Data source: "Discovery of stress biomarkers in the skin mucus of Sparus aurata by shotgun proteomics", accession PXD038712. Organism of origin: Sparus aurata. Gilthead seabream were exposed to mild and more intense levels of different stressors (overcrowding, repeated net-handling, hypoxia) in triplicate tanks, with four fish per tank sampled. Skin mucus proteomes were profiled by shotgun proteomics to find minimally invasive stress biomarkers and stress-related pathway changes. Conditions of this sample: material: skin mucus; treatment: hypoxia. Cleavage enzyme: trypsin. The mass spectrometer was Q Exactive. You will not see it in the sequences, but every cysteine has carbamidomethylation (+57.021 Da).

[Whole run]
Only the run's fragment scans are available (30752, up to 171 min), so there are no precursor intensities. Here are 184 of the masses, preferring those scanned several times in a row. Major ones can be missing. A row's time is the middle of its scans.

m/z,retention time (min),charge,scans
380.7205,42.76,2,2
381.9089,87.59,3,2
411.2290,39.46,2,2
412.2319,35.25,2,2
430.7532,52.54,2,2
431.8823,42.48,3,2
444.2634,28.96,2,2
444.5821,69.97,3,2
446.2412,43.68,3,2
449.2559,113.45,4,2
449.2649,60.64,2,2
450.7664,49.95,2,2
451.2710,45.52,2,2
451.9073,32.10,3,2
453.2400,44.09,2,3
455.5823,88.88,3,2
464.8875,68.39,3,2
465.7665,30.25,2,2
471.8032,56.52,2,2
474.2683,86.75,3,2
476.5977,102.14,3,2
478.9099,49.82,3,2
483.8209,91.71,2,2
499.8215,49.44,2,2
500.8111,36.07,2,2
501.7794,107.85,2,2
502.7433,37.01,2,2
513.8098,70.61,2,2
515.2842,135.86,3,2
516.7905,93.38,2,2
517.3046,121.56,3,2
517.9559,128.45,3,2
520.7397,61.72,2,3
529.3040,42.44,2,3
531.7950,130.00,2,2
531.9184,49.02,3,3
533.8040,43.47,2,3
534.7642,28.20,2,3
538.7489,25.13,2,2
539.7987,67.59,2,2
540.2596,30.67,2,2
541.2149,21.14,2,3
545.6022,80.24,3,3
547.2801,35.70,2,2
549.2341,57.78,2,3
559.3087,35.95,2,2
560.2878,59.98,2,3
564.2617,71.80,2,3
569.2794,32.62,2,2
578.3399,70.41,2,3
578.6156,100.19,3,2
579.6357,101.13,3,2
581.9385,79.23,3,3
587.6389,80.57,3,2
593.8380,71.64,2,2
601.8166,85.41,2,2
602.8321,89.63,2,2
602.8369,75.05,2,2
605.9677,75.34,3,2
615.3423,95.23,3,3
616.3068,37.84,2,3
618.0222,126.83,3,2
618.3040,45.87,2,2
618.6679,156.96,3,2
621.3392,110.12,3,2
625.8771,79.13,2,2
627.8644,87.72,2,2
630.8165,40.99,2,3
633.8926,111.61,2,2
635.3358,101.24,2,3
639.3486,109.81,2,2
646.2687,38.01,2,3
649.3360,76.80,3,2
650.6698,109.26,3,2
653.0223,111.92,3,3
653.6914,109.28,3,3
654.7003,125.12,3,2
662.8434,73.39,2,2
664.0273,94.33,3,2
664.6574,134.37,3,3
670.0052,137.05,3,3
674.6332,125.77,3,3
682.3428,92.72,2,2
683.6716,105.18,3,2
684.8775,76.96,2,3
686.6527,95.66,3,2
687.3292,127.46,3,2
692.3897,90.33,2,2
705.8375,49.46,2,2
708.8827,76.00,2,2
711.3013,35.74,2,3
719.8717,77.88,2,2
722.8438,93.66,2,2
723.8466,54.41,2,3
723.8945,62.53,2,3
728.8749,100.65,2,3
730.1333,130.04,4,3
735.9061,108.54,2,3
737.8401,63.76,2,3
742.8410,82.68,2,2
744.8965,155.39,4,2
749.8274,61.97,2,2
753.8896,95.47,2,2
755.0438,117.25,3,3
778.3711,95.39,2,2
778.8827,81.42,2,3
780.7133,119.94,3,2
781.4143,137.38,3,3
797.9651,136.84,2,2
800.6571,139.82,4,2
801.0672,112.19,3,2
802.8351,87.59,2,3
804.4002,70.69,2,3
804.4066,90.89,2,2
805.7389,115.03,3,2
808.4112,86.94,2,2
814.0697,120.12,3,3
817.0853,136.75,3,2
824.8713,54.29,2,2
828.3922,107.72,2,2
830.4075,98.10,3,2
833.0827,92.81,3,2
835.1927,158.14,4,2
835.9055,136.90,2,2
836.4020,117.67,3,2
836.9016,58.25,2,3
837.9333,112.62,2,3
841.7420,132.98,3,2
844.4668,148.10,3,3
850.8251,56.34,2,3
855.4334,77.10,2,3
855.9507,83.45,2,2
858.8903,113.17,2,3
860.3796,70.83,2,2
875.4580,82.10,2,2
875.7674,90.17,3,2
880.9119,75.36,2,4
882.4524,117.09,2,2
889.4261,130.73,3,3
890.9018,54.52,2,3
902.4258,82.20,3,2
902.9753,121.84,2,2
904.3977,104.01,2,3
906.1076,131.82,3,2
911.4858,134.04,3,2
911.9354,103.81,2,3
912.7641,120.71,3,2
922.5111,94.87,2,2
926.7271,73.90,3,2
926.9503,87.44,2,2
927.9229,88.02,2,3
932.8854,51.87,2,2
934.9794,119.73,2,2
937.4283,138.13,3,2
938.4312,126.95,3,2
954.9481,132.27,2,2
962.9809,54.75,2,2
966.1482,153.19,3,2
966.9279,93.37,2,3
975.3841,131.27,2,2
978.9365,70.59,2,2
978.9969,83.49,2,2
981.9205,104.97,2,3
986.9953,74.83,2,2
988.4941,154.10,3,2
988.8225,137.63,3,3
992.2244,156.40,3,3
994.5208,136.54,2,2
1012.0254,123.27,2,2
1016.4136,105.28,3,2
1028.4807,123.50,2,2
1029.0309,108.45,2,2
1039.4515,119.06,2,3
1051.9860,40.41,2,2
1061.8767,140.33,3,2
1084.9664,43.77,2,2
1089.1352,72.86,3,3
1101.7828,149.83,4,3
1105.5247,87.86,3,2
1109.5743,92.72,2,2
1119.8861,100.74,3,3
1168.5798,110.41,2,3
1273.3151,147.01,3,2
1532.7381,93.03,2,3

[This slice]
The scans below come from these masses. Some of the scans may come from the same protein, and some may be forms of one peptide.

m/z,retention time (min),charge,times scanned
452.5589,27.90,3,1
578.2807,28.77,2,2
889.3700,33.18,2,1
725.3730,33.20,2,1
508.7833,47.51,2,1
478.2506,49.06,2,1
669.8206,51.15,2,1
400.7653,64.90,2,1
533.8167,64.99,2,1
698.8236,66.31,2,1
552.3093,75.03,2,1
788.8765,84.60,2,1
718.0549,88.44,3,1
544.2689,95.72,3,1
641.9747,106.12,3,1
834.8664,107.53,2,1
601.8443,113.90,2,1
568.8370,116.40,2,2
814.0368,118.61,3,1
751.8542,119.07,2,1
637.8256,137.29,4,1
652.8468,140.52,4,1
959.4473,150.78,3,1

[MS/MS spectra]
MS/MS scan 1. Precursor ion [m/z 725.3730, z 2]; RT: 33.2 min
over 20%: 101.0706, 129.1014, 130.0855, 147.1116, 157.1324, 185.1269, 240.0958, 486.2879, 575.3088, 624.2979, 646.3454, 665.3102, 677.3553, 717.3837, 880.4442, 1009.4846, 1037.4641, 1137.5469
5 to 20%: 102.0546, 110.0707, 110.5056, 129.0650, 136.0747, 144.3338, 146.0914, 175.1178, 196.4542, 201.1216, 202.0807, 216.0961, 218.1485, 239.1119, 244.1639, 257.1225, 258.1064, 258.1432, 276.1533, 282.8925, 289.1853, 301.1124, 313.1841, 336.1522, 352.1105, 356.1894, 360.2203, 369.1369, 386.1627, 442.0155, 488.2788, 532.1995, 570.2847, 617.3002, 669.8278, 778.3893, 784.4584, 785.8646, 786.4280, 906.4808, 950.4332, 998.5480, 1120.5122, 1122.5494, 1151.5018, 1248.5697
Rank 1: ALQQEYAASQAAAK, very strong
Protein: Coronin (CORO7, A0A671YCA1)
Marked peaks: 101.0706 (immonium Q), 717.3837 (y8), 157.1324 (a2), 147.1116 (y1), 880.4442 (y9), 240.0958 (internal QE-H2O), 575.3088 (y6), 646.3454 (y7), 129.1014 (y1-H2O), 624.2979 (y12-H2O(2+)), 1137.5469 (y11), 185.1269 (b2), 1009.4846 (y10), 130.0855 (y1-NH3), 136.0747 (immonium Y), 313.1841 (b3), 257.1225 (internal QQ), 1120.5122 (y11-NH3), 360.2203 (y4), 216.0961 (internal SQ), 1248.5697 (y12-NH3), 289.1853 (y3), 102.0546 (immonium E), 218.1485 (y2), 258.1064 (internal QE), 570.2847 (b5), 201.1216 (y2-NH3), 488.2788 (y5), 386.1627 (internal QQE)

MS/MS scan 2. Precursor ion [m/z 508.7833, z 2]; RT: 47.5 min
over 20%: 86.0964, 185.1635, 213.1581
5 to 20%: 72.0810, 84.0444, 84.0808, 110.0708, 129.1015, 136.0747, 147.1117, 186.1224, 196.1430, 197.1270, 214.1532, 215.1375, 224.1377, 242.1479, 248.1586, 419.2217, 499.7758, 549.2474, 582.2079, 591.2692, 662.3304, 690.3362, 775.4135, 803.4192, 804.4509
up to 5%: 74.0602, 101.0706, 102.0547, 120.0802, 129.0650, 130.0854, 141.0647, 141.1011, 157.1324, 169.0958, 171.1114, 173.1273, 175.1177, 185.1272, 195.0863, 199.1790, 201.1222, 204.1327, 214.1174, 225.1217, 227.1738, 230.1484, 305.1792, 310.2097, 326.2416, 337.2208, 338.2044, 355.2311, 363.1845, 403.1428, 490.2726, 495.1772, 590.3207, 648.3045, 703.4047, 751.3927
Rank 1: QLILGEDTK, very strong
Protein: Calpain 12 (capn12, A0A671VZW4)
Marked peaks: 86.0964 (immonium L/I), 248.1586 (y2), 549.2474 (y5), 662.3304 (y6), 214.1532 (a2), 224.1377 (b2-H2O), 129.1015 (y1-H2O), 775.4135 (y7), 147.1117 (y1), 499.7758 (precursor-H2O(2+)), 84.0808 (immonium K-NH3), 242.1479 (b2), 84.0444 (immonium E-H2O), 101.0706 (a1), 363.1845 (y3), 130.0854 (y1-NH3), 751.3927 (b7-H2O), 337.2208 (b3-H2O), 171.1114 (internal LG), 74.0602 (immonium T), 102.0547 (immonium E), 199.1790 (internal LI-CO), 338.2044 (b3-NH3), 225.1217 (b2-NH3), 355.2311 (b3), 230.1484 (y2-H2O), 227.1738 (internal LI), 403.1428 (internal GEDT)

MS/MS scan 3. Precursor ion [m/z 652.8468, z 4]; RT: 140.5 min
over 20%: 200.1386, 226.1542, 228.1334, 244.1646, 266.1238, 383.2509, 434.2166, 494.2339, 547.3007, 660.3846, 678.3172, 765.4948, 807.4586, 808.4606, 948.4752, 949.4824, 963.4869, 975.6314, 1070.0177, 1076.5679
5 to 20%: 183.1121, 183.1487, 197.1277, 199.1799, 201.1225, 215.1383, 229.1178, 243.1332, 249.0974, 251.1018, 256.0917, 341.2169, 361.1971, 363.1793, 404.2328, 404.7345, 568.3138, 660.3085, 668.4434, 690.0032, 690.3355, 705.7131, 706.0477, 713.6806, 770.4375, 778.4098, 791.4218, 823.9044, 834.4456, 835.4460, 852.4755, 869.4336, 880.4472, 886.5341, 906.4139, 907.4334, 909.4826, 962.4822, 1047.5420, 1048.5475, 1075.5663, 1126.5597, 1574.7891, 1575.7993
Rank 1: HQLDPSIDYKVEREEVEALLPK, strong
Protein: POF1B helix-loop-helix domain-containing protein (pof1b, A0A671VT07)
Marked peaks: 244.1646 (y2), 494.2339 (b4), 266.1238 (b2), 1070.0177 (b18(2+)), 678.3172 (b6), 226.1542 (y2-H2O), 706.0477 (y18(3+)+i), 713.6806 (b18(3+)), 660.3085 (b6-H2O), 249.0974 (b2-NH3), 909.4826 (y15(2+)), 690.3355 (b17(3+)+i), 705.7131 (y18(3+)), 1126.5597 (b19(2+)), 568.3138 (y14(3+)), 770.4375 (y13(2+)), 361.1971 (b3-H2O), 690.0032 (b17(3+))

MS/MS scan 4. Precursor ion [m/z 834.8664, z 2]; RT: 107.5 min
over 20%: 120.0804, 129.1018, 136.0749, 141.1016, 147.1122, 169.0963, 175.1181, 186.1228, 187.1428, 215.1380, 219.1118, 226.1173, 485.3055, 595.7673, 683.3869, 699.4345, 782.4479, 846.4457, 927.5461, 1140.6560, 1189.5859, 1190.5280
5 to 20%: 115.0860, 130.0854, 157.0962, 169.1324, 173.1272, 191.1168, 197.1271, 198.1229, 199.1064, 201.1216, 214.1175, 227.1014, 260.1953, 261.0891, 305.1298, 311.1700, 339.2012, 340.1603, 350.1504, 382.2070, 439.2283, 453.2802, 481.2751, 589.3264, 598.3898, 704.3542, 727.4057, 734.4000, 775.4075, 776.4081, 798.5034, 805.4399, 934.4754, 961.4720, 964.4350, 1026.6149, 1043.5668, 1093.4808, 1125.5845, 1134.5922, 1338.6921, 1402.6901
Rank 1: FAMEPEEMDSDVLR, very strong
Protein: Protein disulfide-isomerase A4 (PDIA4, A0A671WKI0)
Marked peaks: 1190.5280 (y10), 120.0804 (immonium F), 219.1118 (b2), 595.7673 (y10(2+)), 175.1181 (y1), 964.4350 (y8), 589.3264 (y5), 191.1168 (a2), 350.1504 (b3), 704.3542 (y6), 1093.4808 (y9)
Likely also present: TLSPQNVEVTLPQIK (2+, m/z 833.97): 147.1122 (y1), 215.1380 (b2), 260.1953 (y2), 485.3055 (y4), 598.3898 (y5), 699.4345 (y6), 798.5034 (y7), 927.5461 (y8), 1026.6149 (y9), 1140.6560 (y10)

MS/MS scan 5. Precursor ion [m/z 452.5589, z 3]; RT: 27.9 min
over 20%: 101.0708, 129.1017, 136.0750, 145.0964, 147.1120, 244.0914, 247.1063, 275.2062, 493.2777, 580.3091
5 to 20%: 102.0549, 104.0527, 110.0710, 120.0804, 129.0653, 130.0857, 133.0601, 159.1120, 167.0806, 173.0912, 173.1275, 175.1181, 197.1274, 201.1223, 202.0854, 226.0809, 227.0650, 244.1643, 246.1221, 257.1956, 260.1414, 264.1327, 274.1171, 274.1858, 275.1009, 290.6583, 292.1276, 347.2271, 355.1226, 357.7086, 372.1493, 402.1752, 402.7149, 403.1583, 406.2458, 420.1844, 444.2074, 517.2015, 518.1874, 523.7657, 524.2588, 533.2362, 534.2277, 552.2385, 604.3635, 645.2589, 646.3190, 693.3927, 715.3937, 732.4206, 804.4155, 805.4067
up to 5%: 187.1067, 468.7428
Rank 1: QYQDQLSSMKK, very strong
Protein: POF1B helix-loop-helix domain-containing protein (pof1b, A0A671VT07)
Marked peaks: 129.1017 (y1-H2O), 580.3091 (y5), 101.0708 (a1), 136.0750 (immonium Y), 147.1120 (y1), 493.2777 (y4), 275.2062 (y2), 244.0914 (internal QD), 517.2015 (b4-H2O), 130.0857 (y1-NH3), 645.2589 (b5-H2O), 693.3927 (y6), 444.2074 (internal DQLS), 524.2588 (y9-NH3(2+)), 402.7149 (y7-NH3(2+)), 403.1583 (b3-NH3), 104.0527 (immonium M), 275.1009 (b2-NH3), 274.1171 (b2-H2O), 260.1414 (internal MK), 264.1327 (a2), 402.1752 (b3-H2O), 292.1276 (b2), 406.2458 (y3), 290.6583 (y5(2+)), 173.1275 (internal LS-CO), 201.1223 (internal LS), 523.7657 (y9-H2O(2+)), 518.1874 (b4-NH3), 372.1493 (internal QDQ), 420.1844 (b3), 257.1956 (y2-H2O), 468.7428 (y8(2+))

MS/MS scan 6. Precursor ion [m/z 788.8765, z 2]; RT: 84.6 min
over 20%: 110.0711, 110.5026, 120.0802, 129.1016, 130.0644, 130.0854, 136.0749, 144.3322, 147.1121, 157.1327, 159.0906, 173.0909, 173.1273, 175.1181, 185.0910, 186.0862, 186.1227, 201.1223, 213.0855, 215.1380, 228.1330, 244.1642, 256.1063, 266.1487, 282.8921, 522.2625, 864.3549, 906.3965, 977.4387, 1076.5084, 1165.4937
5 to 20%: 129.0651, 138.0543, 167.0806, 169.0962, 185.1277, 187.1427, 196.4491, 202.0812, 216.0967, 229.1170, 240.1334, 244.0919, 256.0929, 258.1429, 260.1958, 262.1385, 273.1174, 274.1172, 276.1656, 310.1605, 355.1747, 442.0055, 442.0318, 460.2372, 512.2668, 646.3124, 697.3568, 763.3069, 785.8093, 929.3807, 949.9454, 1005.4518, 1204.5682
Rank 1: WSVQVITDENEEK, very strong
Protein: Diacylglycerol kinase (DGKA, A0A671VIG8)
Marked peaks: 129.1016 (y1-H2O), 147.1121 (y1), 159.0906 (immonium W), 130.0854 (y1-NH3), 977.4387 (y8), 1076.5084 (y9), 864.3549 (y7), 256.1063 (b2-H2O), 355.1747 (b3-H2O), 274.1172 (b2), 1204.5682 (y10), 258.1429 (y2-H2O), 763.3069 (y6)

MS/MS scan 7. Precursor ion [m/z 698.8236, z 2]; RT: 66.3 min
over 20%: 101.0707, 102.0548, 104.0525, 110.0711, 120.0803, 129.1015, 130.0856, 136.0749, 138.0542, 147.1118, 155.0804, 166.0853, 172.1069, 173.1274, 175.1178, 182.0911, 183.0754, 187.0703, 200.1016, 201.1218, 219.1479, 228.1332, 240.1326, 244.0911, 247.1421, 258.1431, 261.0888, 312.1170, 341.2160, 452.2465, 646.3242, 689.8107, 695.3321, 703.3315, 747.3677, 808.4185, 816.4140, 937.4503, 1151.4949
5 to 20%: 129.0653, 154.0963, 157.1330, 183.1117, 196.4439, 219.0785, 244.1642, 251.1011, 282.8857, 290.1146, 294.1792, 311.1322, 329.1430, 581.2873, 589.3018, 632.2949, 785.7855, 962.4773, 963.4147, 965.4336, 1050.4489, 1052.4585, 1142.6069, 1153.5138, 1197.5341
Rank 1: QAEMELNETGFK, very strong
Protein: Oligophrenin 1 (OPHN1, A0A671WTV3)
Marked peaks: 120.0803 (immonium F), 129.1015 (y1-H2O), 147.1118 (y1), 102.0548 (immonium E), 689.8107 (precursor-H2O(2+)), 101.0707 (a1), 312.1170 (b3-NH3), 808.4185 (y7), 130.0856 (y1-NH3), 695.3321 (y6), 182.0911 (b2-H2O), 452.2465 (y4), 200.1016 (b2), 172.1069 (a2), 104.0525 (immonium M), 183.0754 (b2-NH3), 937.4503 (y8), 1197.5341 (y10), 581.2873 (y5), 294.1792 (y2), 329.1430 (b3), 311.1322 (b3-H2O)

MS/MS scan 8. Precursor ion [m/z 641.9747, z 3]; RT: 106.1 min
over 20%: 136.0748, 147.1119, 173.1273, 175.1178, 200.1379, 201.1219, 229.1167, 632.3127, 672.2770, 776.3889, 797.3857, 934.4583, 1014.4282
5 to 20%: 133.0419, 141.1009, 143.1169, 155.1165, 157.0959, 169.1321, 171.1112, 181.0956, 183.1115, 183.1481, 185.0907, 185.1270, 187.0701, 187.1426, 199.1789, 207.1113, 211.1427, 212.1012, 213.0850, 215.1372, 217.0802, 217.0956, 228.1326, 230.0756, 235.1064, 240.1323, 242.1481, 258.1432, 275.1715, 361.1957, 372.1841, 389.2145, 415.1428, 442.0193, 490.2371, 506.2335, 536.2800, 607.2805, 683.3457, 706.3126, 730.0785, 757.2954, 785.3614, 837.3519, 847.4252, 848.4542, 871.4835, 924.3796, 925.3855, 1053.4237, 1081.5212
Rank 1: KEPSDDLNDLNFFNQK, very strong
Protein: Eukaryotic translation initiation factor 2 subunit 2 (EIF2S2, A0A671VTR2)
Marked peaks: 147.1119 (y1), 797.3857 (y6), 1014.4282 (b9), 672.2770 (b6), 240.1323 (b2-H2O), 536.2800 (y4), 683.3457 (y5), 389.2145 (y3), 258.1432 (b2), 415.1428 (internal PSDD), 275.1715 (y2), 785.3614 (b7), 372.1841 (y3-NH3)
Likely also present: DLESMTDEWR (2+, m/z 641.27): 175.1178 (y1), 229.1167 (b2), 361.1957 (y2), 490.2371 (y3), 706.3126 (y5), 837.3519 (y6), 924.3796 (y7), 1053.4237 (y8)

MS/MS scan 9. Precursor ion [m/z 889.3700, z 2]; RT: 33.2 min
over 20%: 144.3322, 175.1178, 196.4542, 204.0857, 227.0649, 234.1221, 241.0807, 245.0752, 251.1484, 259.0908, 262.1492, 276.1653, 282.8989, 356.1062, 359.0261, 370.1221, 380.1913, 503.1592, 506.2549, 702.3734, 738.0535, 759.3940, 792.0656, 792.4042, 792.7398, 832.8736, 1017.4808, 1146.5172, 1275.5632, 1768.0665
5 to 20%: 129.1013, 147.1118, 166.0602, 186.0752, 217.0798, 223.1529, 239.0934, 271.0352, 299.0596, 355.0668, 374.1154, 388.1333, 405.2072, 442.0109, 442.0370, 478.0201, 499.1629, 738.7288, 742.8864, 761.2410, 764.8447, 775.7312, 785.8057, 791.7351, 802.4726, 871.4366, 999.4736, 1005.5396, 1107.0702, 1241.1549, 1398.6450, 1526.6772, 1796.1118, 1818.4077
Rank 1: EDEEEEEEGPVTETR, very strong
Protein: Trichohyalin-like (LOC115580185, A0A671TIU8)
Marked peaks: 759.3940 (y7), 1146.5172 (y10), 1017.4808 (y9), 1275.5632 (y11), 506.2549 (y4), 276.1653 (y2), 702.3734 (y6), 245.0752 (b2), 227.0649 (b2-H2O), 175.1178 (y1), 356.1062 (b3-H2O), 370.1221 (internal EEE-H2O), 503.1592 (b4), 999.4736 (y9-H2O), 405.2072 (y3), 388.1333 (internal EEE), 761.2410 (b6), 374.1154 (b3), 217.0798 (a2)

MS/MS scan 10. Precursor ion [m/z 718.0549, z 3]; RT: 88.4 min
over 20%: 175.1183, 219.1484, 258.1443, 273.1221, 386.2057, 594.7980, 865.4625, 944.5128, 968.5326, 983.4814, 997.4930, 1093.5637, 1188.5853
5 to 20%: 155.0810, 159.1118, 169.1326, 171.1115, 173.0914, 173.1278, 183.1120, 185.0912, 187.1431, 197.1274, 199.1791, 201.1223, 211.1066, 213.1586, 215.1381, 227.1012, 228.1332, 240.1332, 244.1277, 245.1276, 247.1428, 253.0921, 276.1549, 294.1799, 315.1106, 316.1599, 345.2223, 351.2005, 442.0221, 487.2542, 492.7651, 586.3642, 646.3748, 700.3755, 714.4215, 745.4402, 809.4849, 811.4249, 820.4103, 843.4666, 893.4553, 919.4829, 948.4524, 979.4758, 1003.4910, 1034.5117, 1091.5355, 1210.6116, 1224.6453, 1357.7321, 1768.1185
Rank 1: EVRPTVEEGPLTEQQLGLR as its M+1 isotope, strong
Marked peaks: 175.1183 (y1), 997.4930 (b9), 944.5128 (y8), 843.4666 (y7), 714.4215 (y6), 345.2223 (y3), 811.4249 (b7), 586.3642 (y5), 211.1066 (b2-H2O), 201.1223 (a2), 979.4758 (b9-H2O)

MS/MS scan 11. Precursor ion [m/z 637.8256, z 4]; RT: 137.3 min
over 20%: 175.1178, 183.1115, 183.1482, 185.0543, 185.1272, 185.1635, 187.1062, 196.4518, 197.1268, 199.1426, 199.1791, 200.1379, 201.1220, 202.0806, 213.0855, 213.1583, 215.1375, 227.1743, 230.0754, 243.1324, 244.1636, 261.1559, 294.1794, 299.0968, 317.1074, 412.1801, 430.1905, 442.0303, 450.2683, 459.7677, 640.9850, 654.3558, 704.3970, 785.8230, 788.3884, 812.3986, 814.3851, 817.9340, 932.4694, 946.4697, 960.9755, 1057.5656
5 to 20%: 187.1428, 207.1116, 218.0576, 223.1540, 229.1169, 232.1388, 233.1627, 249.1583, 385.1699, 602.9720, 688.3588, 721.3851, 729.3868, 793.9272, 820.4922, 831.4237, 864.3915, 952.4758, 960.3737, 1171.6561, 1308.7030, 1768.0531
Rank 1: DNSLVVGGGDNNVHILDLEHGVFK, very strong
Protein: THO complex 6 (THOC6, A0A671WFV7)
Marked peaks: 299.0968 (b3-H2O), 960.9755 (y18(2+)), 230.0754 (b2), 412.1801 (b4-H2O), 654.3558 (y11(2+)), 317.1074 (b3), 197.1268 (y3(2+)), 294.1794 (y2), 430.1905 (b4), 640.9850 (y18(3+)), 450.2683 (y4), 1057.5656 (y9), 932.4694 (y17(2+)), 202.0806 (a2), 817.9340 (y14(2+)), 602.9720 (y16(3+))

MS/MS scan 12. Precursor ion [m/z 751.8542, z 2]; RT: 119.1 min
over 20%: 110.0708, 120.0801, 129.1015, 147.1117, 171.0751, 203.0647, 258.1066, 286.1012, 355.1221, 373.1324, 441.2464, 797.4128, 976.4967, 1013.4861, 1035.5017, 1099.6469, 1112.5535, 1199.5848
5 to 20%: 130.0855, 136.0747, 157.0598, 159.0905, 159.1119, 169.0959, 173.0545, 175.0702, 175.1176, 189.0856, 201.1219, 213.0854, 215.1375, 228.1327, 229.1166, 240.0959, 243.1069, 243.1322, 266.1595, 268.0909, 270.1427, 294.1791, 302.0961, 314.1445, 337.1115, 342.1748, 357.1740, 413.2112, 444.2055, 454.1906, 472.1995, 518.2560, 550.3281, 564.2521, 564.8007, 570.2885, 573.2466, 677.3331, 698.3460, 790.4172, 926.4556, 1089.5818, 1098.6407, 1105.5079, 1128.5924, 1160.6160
Rank 1: DSTSVSEVQEFFK, very strong
Protein: Protein disulfide-isomerase A4 (PDIA4, A0A671WKI0)
Marked peaks: 1013.4861 (y8), 373.1324 (b4-H2O), 286.1012 (b3-H2O), 120.0801 (immonium F), 203.0647 (b2), 129.1015 (y1-H2O), 147.1117 (y1), 441.2464 (y3), 1112.5535 (y9), 171.0751 (internal ST-H2O), 797.4128 (y6), 258.1066 (internal QE), 1199.5848 (y10), 570.2885 (y4), 698.3460 (y5), 294.1791 (y2), 175.0702 (a2), 240.0959 (internal QE-H2O), 130.0855 (y1-NH3), 926.4556 (y7), 357.1740 (internal EVQ), 228.1327 (internal VQ), 472.1995 (b5-H2O), 189.0856 (internal ST), 229.1166 (internal EV), 201.1219 (internal EV-CO), 444.2055 (internal SEVQ)
Likely also present: VNQAIWLLCTGAR (2+, m/z 751.40): 175.1176 (y1), 342.1748 (b3), 413.2112 (b4), 564.2521 (y5), 677.3331 (y6), 790.4172 (y7), 976.4967 (y8), 1089.5818 (y9), 1160.6160 (y10)

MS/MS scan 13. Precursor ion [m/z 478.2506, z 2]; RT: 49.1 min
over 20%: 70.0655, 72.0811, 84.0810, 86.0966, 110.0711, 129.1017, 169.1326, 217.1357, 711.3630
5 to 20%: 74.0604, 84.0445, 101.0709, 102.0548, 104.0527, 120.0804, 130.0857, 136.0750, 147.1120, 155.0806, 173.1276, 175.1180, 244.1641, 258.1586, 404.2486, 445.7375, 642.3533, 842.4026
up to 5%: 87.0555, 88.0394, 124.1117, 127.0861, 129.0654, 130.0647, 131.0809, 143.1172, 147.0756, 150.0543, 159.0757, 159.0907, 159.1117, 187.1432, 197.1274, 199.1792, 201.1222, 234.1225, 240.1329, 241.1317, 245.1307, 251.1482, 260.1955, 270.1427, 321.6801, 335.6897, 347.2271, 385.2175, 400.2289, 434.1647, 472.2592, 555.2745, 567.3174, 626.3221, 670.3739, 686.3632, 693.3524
Rank 1: LMGSYGSLK, very strong
Protein: Calpain 12 (capn12, A0A671VZW4)
Marked peaks: 86.0966 (immonium L/I), 217.1357 (a2), 711.3630 (y7), 84.0810 (immonium K-NH3), 129.1017 (y1-H2O), 147.1120 (y1), 136.0750 (immonium Y), 130.0857 (y1-NH3), 104.0527 (immonium M), 842.4026 (y8), 404.2486 (y4), 245.1307 (b2), 260.1955 (y2), 347.2271 (y3), 693.3524 (y7-H2O)

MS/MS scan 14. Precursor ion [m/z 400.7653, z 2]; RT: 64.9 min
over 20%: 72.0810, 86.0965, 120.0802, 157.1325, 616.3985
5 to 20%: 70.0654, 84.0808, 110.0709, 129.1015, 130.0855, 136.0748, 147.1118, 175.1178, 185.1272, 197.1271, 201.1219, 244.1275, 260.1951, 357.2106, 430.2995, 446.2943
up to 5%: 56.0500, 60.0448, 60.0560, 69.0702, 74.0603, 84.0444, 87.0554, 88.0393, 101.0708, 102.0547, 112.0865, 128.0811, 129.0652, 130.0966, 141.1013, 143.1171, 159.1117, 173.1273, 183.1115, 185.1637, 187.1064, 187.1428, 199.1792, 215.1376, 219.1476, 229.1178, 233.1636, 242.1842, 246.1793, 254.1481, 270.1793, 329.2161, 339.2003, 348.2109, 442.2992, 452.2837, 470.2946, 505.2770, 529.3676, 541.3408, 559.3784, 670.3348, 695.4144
Rank 1: ALSVGLIK, very strong
Protein: 26S proteasome non-ATPase regulatory subunit 13 (PSMD13, A0A671WLZ0)
Marked peaks: 86.0965 (immonium L/I), 157.1325 (a2), 72.0810 (immonium V), 616.3985 (y6), 129.1015 (y1-H2O), 147.1118 (y1), 185.1272 (b2), 84.0808 (immonium K-NH3), 260.1951 (y2), 357.2106 (internal LSVG), 244.1275 (internal SVG), 130.0855 (y1-NH3), 430.2995 (y4), 201.1219 (internal LS), 529.3676 (y5), 187.1064 (internal SV), 159.1117 (internal SV-CO), 60.0448 (immonium S), 173.1273 (internal LS-CO), 254.1481 (b3-H2O), 270.1793 (internal VGL), 183.1115 (internal LS-H2O), 242.1842 (y2-H2O)

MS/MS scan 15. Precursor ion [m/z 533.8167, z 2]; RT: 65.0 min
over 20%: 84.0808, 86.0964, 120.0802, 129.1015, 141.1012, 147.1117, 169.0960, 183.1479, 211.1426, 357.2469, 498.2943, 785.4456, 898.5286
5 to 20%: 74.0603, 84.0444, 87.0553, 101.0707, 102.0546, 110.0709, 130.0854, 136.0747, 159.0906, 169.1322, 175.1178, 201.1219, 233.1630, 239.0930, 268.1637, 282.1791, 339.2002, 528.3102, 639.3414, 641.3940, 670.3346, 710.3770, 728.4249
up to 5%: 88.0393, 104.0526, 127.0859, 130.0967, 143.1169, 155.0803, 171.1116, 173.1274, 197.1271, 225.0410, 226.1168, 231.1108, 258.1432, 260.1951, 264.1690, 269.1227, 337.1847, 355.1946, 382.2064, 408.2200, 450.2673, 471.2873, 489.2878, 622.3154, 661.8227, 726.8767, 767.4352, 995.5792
Rank 1: APLGSIGNPIK, very strong
Protein: Calpain 12 (capn12, A0A671VZW4)
Marked peaks: 86.0964 (immonium L/I), 785.4456 (y8), 169.0960 (b2), 141.1012 (a2), 183.1479 (internal PL-CO), 498.2943 (y10(2+)), 898.5286 (y9), 357.2469 (y3), 147.1117 (y1), 211.1426 (internal PL), 129.1015 (y1-H2O), 84.0808 (immonium K-NH3), 528.3102 (y5), 728.4249 (y7), 130.0854 (y1-NH3), 710.3770 (b8), 641.3940 (y6), 282.1791 (b3), 268.1637 (internal PLG), 201.1219 (internal SI), 87.0553 (immonium N), 339.2002 (b4), 173.1274 (internal SI-CO), 260.1951 (y2), 767.4352 (y8-H2O), 471.2873 (y4), 264.1690 (b3-H2O), 258.1432 (internal LGS), 355.1946 (internal PLGS), 171.1116 (internal LG), 408.2200 (b5-H2O), 382.2064 (internal IGNP), 489.2878 (y10-H2O(2+)), 995.5792 (y10), 143.1169 (internal LG-CO), 269.1227 (internal GNP)

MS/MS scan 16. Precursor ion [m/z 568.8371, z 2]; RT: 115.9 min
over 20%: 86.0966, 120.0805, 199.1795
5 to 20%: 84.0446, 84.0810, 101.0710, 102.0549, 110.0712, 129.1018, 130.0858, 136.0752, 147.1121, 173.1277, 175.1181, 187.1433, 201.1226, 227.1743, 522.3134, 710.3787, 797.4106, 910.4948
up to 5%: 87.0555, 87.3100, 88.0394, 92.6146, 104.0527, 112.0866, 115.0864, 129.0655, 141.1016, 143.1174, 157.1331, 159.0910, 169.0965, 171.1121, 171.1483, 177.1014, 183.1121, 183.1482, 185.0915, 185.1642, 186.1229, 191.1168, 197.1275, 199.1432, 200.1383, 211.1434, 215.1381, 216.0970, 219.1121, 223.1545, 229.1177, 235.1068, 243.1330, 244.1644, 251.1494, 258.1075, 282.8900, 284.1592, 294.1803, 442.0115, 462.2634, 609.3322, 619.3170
Rank 1: LLLSTFSSLR, very strong
Protein: POF1B helix-loop-helix domain-containing protein (pof1b, A0A671VT07)
Marked peaks: 86.0966 (immonium L/I), 199.1795 (a2), 120.0805 (immonium F), 910.4948 (y8), 227.1743 (b2), 797.4106 (y7), 175.1181 (y1), 201.1226 (internal LS), 710.3787 (y6), 173.1277 (internal LS-CO), 609.3322 (y5), 462.2634 (y4), 183.1121 (internal LS-H2O), 235.1068 (internal FS), 112.0866 (immonium R-NH3)

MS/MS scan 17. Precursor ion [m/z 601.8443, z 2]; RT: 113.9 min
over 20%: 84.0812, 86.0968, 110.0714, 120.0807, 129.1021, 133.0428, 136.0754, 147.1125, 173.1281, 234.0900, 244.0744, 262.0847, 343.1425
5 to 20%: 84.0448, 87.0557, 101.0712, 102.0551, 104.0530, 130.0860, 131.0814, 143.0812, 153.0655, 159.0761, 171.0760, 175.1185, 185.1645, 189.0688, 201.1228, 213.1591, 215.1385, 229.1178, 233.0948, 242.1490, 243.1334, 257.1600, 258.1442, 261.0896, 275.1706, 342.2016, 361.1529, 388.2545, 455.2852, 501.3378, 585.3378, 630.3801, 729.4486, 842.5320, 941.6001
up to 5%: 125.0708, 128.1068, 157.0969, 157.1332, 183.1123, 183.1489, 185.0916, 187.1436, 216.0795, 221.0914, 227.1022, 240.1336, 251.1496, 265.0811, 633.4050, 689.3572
Rank 1: CTVLVELLQK, very strong
Protein: Calpain 12 (capn12, A0A671VZW4)
Marked peaks: 86.0968 (immonium L/I), 173.1281 (internal TV-CO), 129.1021 (y1-H2O), 244.0744 (b2-H2O), 234.0900 (a2), 343.1425 (b3-H2O), 84.0812 (immonium K-NH3), 262.0847 (b2), 133.0428 (a1), 147.1125 (y1), 729.4486 (y6), 842.5320 (y7), 361.1529 (b3), 84.0448 (immonium E-H2O), 201.1228 (internal TV), 941.6001 (y8), 342.2016 (internal LVE), 630.3801 (y5), 258.1442 (y2-NH3), 102.0551 (immonium E), 388.2545 (y3), 130.0860 (y1-NH3), 275.1706 (y2), 185.1645 (internal VL-CO), 455.2852 (internal LVEL), 501.3378 (y4), 101.0712 (immonium Q), 213.1591 (internal VL), 243.1334 (internal EL), 215.1385 (internal EL-CO), 229.1178 (internal VE), 242.1490 (internal LQ), 257.1600 (y2-H2O), 183.1123 (internal TV-H2O)

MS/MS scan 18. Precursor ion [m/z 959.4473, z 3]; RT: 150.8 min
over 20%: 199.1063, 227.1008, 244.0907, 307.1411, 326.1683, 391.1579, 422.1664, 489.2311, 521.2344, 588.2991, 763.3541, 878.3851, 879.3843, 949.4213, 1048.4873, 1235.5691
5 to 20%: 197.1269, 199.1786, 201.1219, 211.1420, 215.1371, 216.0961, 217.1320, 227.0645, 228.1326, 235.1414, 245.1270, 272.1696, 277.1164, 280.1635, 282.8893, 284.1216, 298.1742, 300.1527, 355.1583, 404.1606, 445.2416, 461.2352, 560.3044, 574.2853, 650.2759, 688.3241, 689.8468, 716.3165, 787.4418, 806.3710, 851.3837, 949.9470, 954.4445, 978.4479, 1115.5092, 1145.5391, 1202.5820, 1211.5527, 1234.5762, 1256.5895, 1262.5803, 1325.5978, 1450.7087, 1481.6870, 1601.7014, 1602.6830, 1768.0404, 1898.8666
Rank 1: DQFPEVYVPTVFENYVADIEVDCK, very strong
Protein: a variant or close relative of Ras homolog gene family, member Aa (LOC115584850, A0A671US83)
Marked peaks: 244.0907 (b2), 949.4213 (y8), 307.1411 (y2), 326.1683 (internal PEV), 1048.4873 (y9), 227.1008 (internal PE), 879.3843 (b7), 489.2311 (internal PEVY), 422.1664 (y3), 391.1579 (b3), 878.3851 (y7), 763.3541 (y6), 199.1063 (internal PT), 588.2991 (internal PEVYV), 521.2344 (y4), 688.3241 (a6), 978.4479 (b8), 650.2759 (y5), 298.1742 (internal VPT), 1325.5978 (y11), 201.1219 (internal TV), 280.1635 (internal VPT-H2O), 1898.8666 (y16), 227.0645 (b2-NH3), 404.1606 (y3-H2O), 300.1527 (internal ADI), 716.3165 (b6), 445.2416 (internal PTVF), 1234.5762 (y21-H2O(2+)), 461.2352 (internal YVPT), 1211.5527 (y10), 216.0961 (a2), 277.1164 (internal FE), 851.3837 (a7), 217.1320 (internal FP-CO), 1601.7014 (y13), 197.1269 (internal VP), 245.1270 (internal FP), 574.2853 (internal PTVFE)

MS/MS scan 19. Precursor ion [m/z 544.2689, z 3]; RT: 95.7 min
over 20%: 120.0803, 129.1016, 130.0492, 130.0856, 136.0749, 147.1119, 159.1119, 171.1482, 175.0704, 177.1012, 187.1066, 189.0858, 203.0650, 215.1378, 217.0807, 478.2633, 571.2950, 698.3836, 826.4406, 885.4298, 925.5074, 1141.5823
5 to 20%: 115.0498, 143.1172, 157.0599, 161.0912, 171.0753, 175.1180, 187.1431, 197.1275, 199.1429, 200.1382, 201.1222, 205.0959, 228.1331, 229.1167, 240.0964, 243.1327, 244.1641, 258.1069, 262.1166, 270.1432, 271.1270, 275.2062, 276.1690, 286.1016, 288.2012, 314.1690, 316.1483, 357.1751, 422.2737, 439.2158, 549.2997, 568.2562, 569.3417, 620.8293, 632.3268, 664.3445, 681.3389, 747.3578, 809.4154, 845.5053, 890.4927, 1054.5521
Compared with scan 12, the neutral mass is about 128.09 Da heavier. The peaks in common include scan 12's b2 and y1. Moved by the same mass: scan 12's y2 to 422.2737 (y3 here), y3 to 569.3417 (y4 here), y4 to 698.3836 (y5 here), y5 to 826.4406 (y6 here), y6 to 925.5074 (y7 here).
Rank 1: DSTSVSEVQEFFKK, very strong
Protein: Protein disulfide-isomerase A4 (PDIA4, A0A671WKI0)
Marked peaks: 120.0803 (immonium F), 129.1016 (y1-H2O), 175.0704 (a2), 147.1119 (y1), 1141.5823 (y9), 571.2950 (y9(2+)), 826.4406 (y6), 203.0650 (b2), 130.0856 (y1-NH3), 925.5074 (y7), 698.3836 (y5), 569.3417 (y4), 286.1016 (b3-H2O), 809.4154 (y6-NH3), 275.2062 (y2), 620.8293 (y10(2+)), 664.3445 (y11(2+)), 422.2737 (y3), 1054.5521 (y8), 316.1483 (internal VSE), 357.1751 (internal EVQ)

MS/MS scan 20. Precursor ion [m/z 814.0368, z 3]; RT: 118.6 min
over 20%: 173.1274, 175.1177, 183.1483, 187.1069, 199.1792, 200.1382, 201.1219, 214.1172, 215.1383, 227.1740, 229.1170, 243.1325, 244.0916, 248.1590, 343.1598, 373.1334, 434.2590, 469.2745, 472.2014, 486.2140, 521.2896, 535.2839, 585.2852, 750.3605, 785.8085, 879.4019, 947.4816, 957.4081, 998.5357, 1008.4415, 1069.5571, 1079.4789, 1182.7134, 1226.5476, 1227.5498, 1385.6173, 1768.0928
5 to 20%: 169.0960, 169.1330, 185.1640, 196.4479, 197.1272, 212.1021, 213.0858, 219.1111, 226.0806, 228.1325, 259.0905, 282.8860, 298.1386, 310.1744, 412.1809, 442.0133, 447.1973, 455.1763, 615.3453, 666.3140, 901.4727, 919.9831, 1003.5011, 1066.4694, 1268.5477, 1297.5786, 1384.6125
Rank 1: VNEELENEVSAFAEENDSSVTK, very strong
Protein: Trichohyalin-like (LOC115580185, A0A671TIU8)
Marked peaks: 1079.4789 (y10), 1008.4415 (y9), 879.4019 (y8), 750.3605 (y7), 957.4081 (b8), 585.2852 (b5), 214.1172 (b2), 1227.5498 (y11+i), 1226.5476 (y11), 472.2014 (b4), 248.1590 (y2), 521.2896 (y5), 486.2140 (internal NEEL), 343.1598 (b3), 434.2590 (y4), 373.1334 (internal NEE), 1385.6173 (y13+i), 1384.6125 (y13), 1297.5786 (y12), 455.1763 (b4-NH3)

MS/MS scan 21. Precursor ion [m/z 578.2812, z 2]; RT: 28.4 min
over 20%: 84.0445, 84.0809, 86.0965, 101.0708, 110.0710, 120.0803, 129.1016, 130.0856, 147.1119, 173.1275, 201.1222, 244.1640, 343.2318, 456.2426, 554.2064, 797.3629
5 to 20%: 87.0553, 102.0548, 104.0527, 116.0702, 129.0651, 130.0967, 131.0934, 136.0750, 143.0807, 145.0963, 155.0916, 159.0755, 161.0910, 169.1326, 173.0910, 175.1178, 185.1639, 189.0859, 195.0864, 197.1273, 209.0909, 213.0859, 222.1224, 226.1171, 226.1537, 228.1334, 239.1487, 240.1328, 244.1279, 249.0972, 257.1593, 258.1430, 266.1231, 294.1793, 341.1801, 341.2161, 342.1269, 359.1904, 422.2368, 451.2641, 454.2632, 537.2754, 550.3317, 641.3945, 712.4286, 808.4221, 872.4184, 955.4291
Rank 1: SIGTPEDPDPK, very strong
Protein: Calpain 12 (capn12, A0A671VZW4)
Marked peaks: 173.1275 (a2), 129.1016 (y1-H2O), 86.0965 (immonium L/I), 244.1640 (y2), 84.0809 (immonium K-NH3), 147.1119 (y1), 201.1222 (b2), 84.0445 (immonium E-H2O), 456.2426 (b5), 554.2064 (internal PEDPD), 130.0856 (y1-NH3), 797.3629 (b8), 102.0548 (immonium E), 955.4291 (y9), 240.1328 (b3-H2O), 258.1430 (b3), 341.1801 (b4-H2O), 342.1269 (internal PED), 226.1537 (y2-H2O), 359.1904 (b4)

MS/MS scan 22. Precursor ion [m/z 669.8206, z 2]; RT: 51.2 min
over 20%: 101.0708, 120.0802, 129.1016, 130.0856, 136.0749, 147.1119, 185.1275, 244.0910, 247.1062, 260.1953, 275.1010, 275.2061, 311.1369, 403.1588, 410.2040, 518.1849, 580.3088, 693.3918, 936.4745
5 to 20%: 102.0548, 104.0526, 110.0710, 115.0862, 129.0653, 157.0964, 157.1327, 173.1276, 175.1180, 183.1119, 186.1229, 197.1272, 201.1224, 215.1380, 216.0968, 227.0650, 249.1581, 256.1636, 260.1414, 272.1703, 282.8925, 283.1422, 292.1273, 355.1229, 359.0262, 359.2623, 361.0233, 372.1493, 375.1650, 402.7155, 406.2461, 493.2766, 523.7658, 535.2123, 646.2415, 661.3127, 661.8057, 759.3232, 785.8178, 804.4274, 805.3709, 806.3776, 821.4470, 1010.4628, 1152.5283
Relative to scan 5, this peptide measures about 17.03 Da lighter. The peaks in common include that scan's y1, y2, y3, y4, y5 and y6. Shifted by that mass: scan 5's b2 to 275.1010, b3 to 403.1588.
Rank 1: [-17.0265]-QYQDQLSSMKK, very strong
Protein: POF1B helix-loop-helix domain-containing protein (pof1b, A0A671VT07)
Marked peaks: 129.1016 (y1-H2O), 101.0708 (immonium Q), 403.1588 (b3), 147.1119 (y1), 580.3088 (y5), 247.1062 (a2), 136.0749 (immonium Y), 936.4745 (y8), 518.1849 (b4), 693.3918 (y6), 275.1010 (b2), 130.0856 (y1-NH3), 244.0910 (internal QD), 275.2061 (y2), 493.2766 (y4), 646.2415 (b5), 821.4470 (y7), 292.1273 (internal YQ), 804.4274 (y7-NH3), 406.2461 (y3), 104.0526 (immonium M), 759.3232 (b6), 523.7658 (y9-H2O(2+)), 201.1224 (internal LS), 535.2123 (internal YQDQ), 372.1493 (internal QDQ), 375.1650 (a3), 260.1414 (internal MK), 173.1276 (internal LS-CO), 402.7155 (y7-NH3(2+)), 216.0968 (internal QD-CO), 183.1119 (internal LS-H2O)

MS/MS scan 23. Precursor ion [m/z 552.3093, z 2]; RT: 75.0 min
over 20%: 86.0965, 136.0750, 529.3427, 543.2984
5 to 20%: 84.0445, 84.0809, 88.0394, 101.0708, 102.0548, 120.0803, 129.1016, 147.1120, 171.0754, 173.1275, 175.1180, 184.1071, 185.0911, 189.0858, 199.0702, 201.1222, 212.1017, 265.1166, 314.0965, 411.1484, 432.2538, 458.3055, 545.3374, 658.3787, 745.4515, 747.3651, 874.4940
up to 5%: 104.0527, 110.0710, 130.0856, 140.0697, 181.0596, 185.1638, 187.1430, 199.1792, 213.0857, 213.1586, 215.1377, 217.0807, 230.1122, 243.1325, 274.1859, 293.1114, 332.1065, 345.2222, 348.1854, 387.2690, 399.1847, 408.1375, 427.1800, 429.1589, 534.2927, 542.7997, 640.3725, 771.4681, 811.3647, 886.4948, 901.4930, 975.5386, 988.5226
Rank 1: QTESLLSGLR, strong
Protein: Calpain 12 (capn12, A0A671VZW4)
Marked peaks: 86.0965 (immonium L/I), 543.2984 (precursor-H2O(2+)), 545.3374 (y5), 432.2538 (y4), 175.1180 (y1), 102.0548 (immonium E), 84.0445 (immonium E-H2O), 745.4515 (y7), 201.1222 (internal SL), 874.4940 (y8), 173.1275 (internal SL-CO), 101.0708 (a1), 212.1017 (b2-H2O), 199.0702 (internal ES-H2O), 189.0858 (internal ES-CO), 213.0857 (b2-NH3), 345.2222 (y3), 429.1589 (b4-NH3), 217.0807 (internal ES), 230.1122 (b2), 975.5386 (y9)

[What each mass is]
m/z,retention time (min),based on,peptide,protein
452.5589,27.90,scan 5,QYQDQLSSMKK,pof1b
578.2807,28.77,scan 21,SIGTPEDPDPK,capn12
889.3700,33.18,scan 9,EDEEEEEEGPVTETR,Trichohyalin-like (A0A671TIU8)
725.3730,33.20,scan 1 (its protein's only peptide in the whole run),ALQQEYAASQAAAK,CORO7 (rests on one peptide)
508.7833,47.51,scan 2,QLILGEDTK,capn12
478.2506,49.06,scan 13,LMGSYGSLK,capn12
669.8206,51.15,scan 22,[-17.0265]-QYQDQLSSMKK,pof1b
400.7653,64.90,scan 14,ALSVGLIK,PSMD13
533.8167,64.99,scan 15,APLGSIGNPIK,capn12
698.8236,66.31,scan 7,QAEMELNETGFK,OPHN1
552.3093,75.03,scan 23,QTESLLSGLR,capn12
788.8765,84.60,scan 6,WSVQVITDENEEK,DGKA
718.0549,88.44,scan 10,EVRPTVEEGPLTEQQLGLR as its M+1 isotope,-
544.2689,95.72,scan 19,DSTSVSEVQEFFKK,PDIA4
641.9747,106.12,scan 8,KEPSDDLNDLNFFNQK,EIF2S2
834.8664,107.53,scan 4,FAMEPEEMDSDVLR,PDIA4
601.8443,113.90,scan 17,CTVLVELLQK,capn12
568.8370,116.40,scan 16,LLLSTFSSLR,pof1b
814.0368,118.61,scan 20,VNEELENEVSAFAEENDSSVTK,Trichohyalin-like (A0A671TIU8)
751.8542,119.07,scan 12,DSTSVSEVQEFFK,PDIA4
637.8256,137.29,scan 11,DNSLVVGGGDNNVHILDLEHGVFK,THOC6
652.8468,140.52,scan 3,HQLDPSIDYKVEREEVEALLPK,pof1b
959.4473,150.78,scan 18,DQFPEVYVPTVFENYVADIEVDCK,"a variant or close relative of Ras homolog gene family, member Aa (A0A671US83)"

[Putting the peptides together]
- Scans 2, 13, 15, 17, 21 and 23: 6 peptides of Calpain 12 (capn12, A0A671VZW4). These scans cover residues 17-27, 58-68, 186-194, 447-456, 613-621 and 630-639 of its 733 residues.
- Scans 3, 5, 16 and 22: 3 peptides of POF1B helix-loop-helix domain-containing protein (pof1b, A0A671VT07). These scans cover residues 36-57, 83-92 and 212-222 of its 348 residues.
- Scans 4, 12 and 19: 3 peptides of Protein disulfide-isomerase A4 (PDIA4, A0A671WKI0). These scans cover residues 373-386 and 481-494 of its 640 residues.
- Scans 9 and 20: 2 peptides of Trichohyalin-like (LOC115580185, A0A671TIU8). These scans cover residues 586-607 and 1181-1195 of its 2747 residues.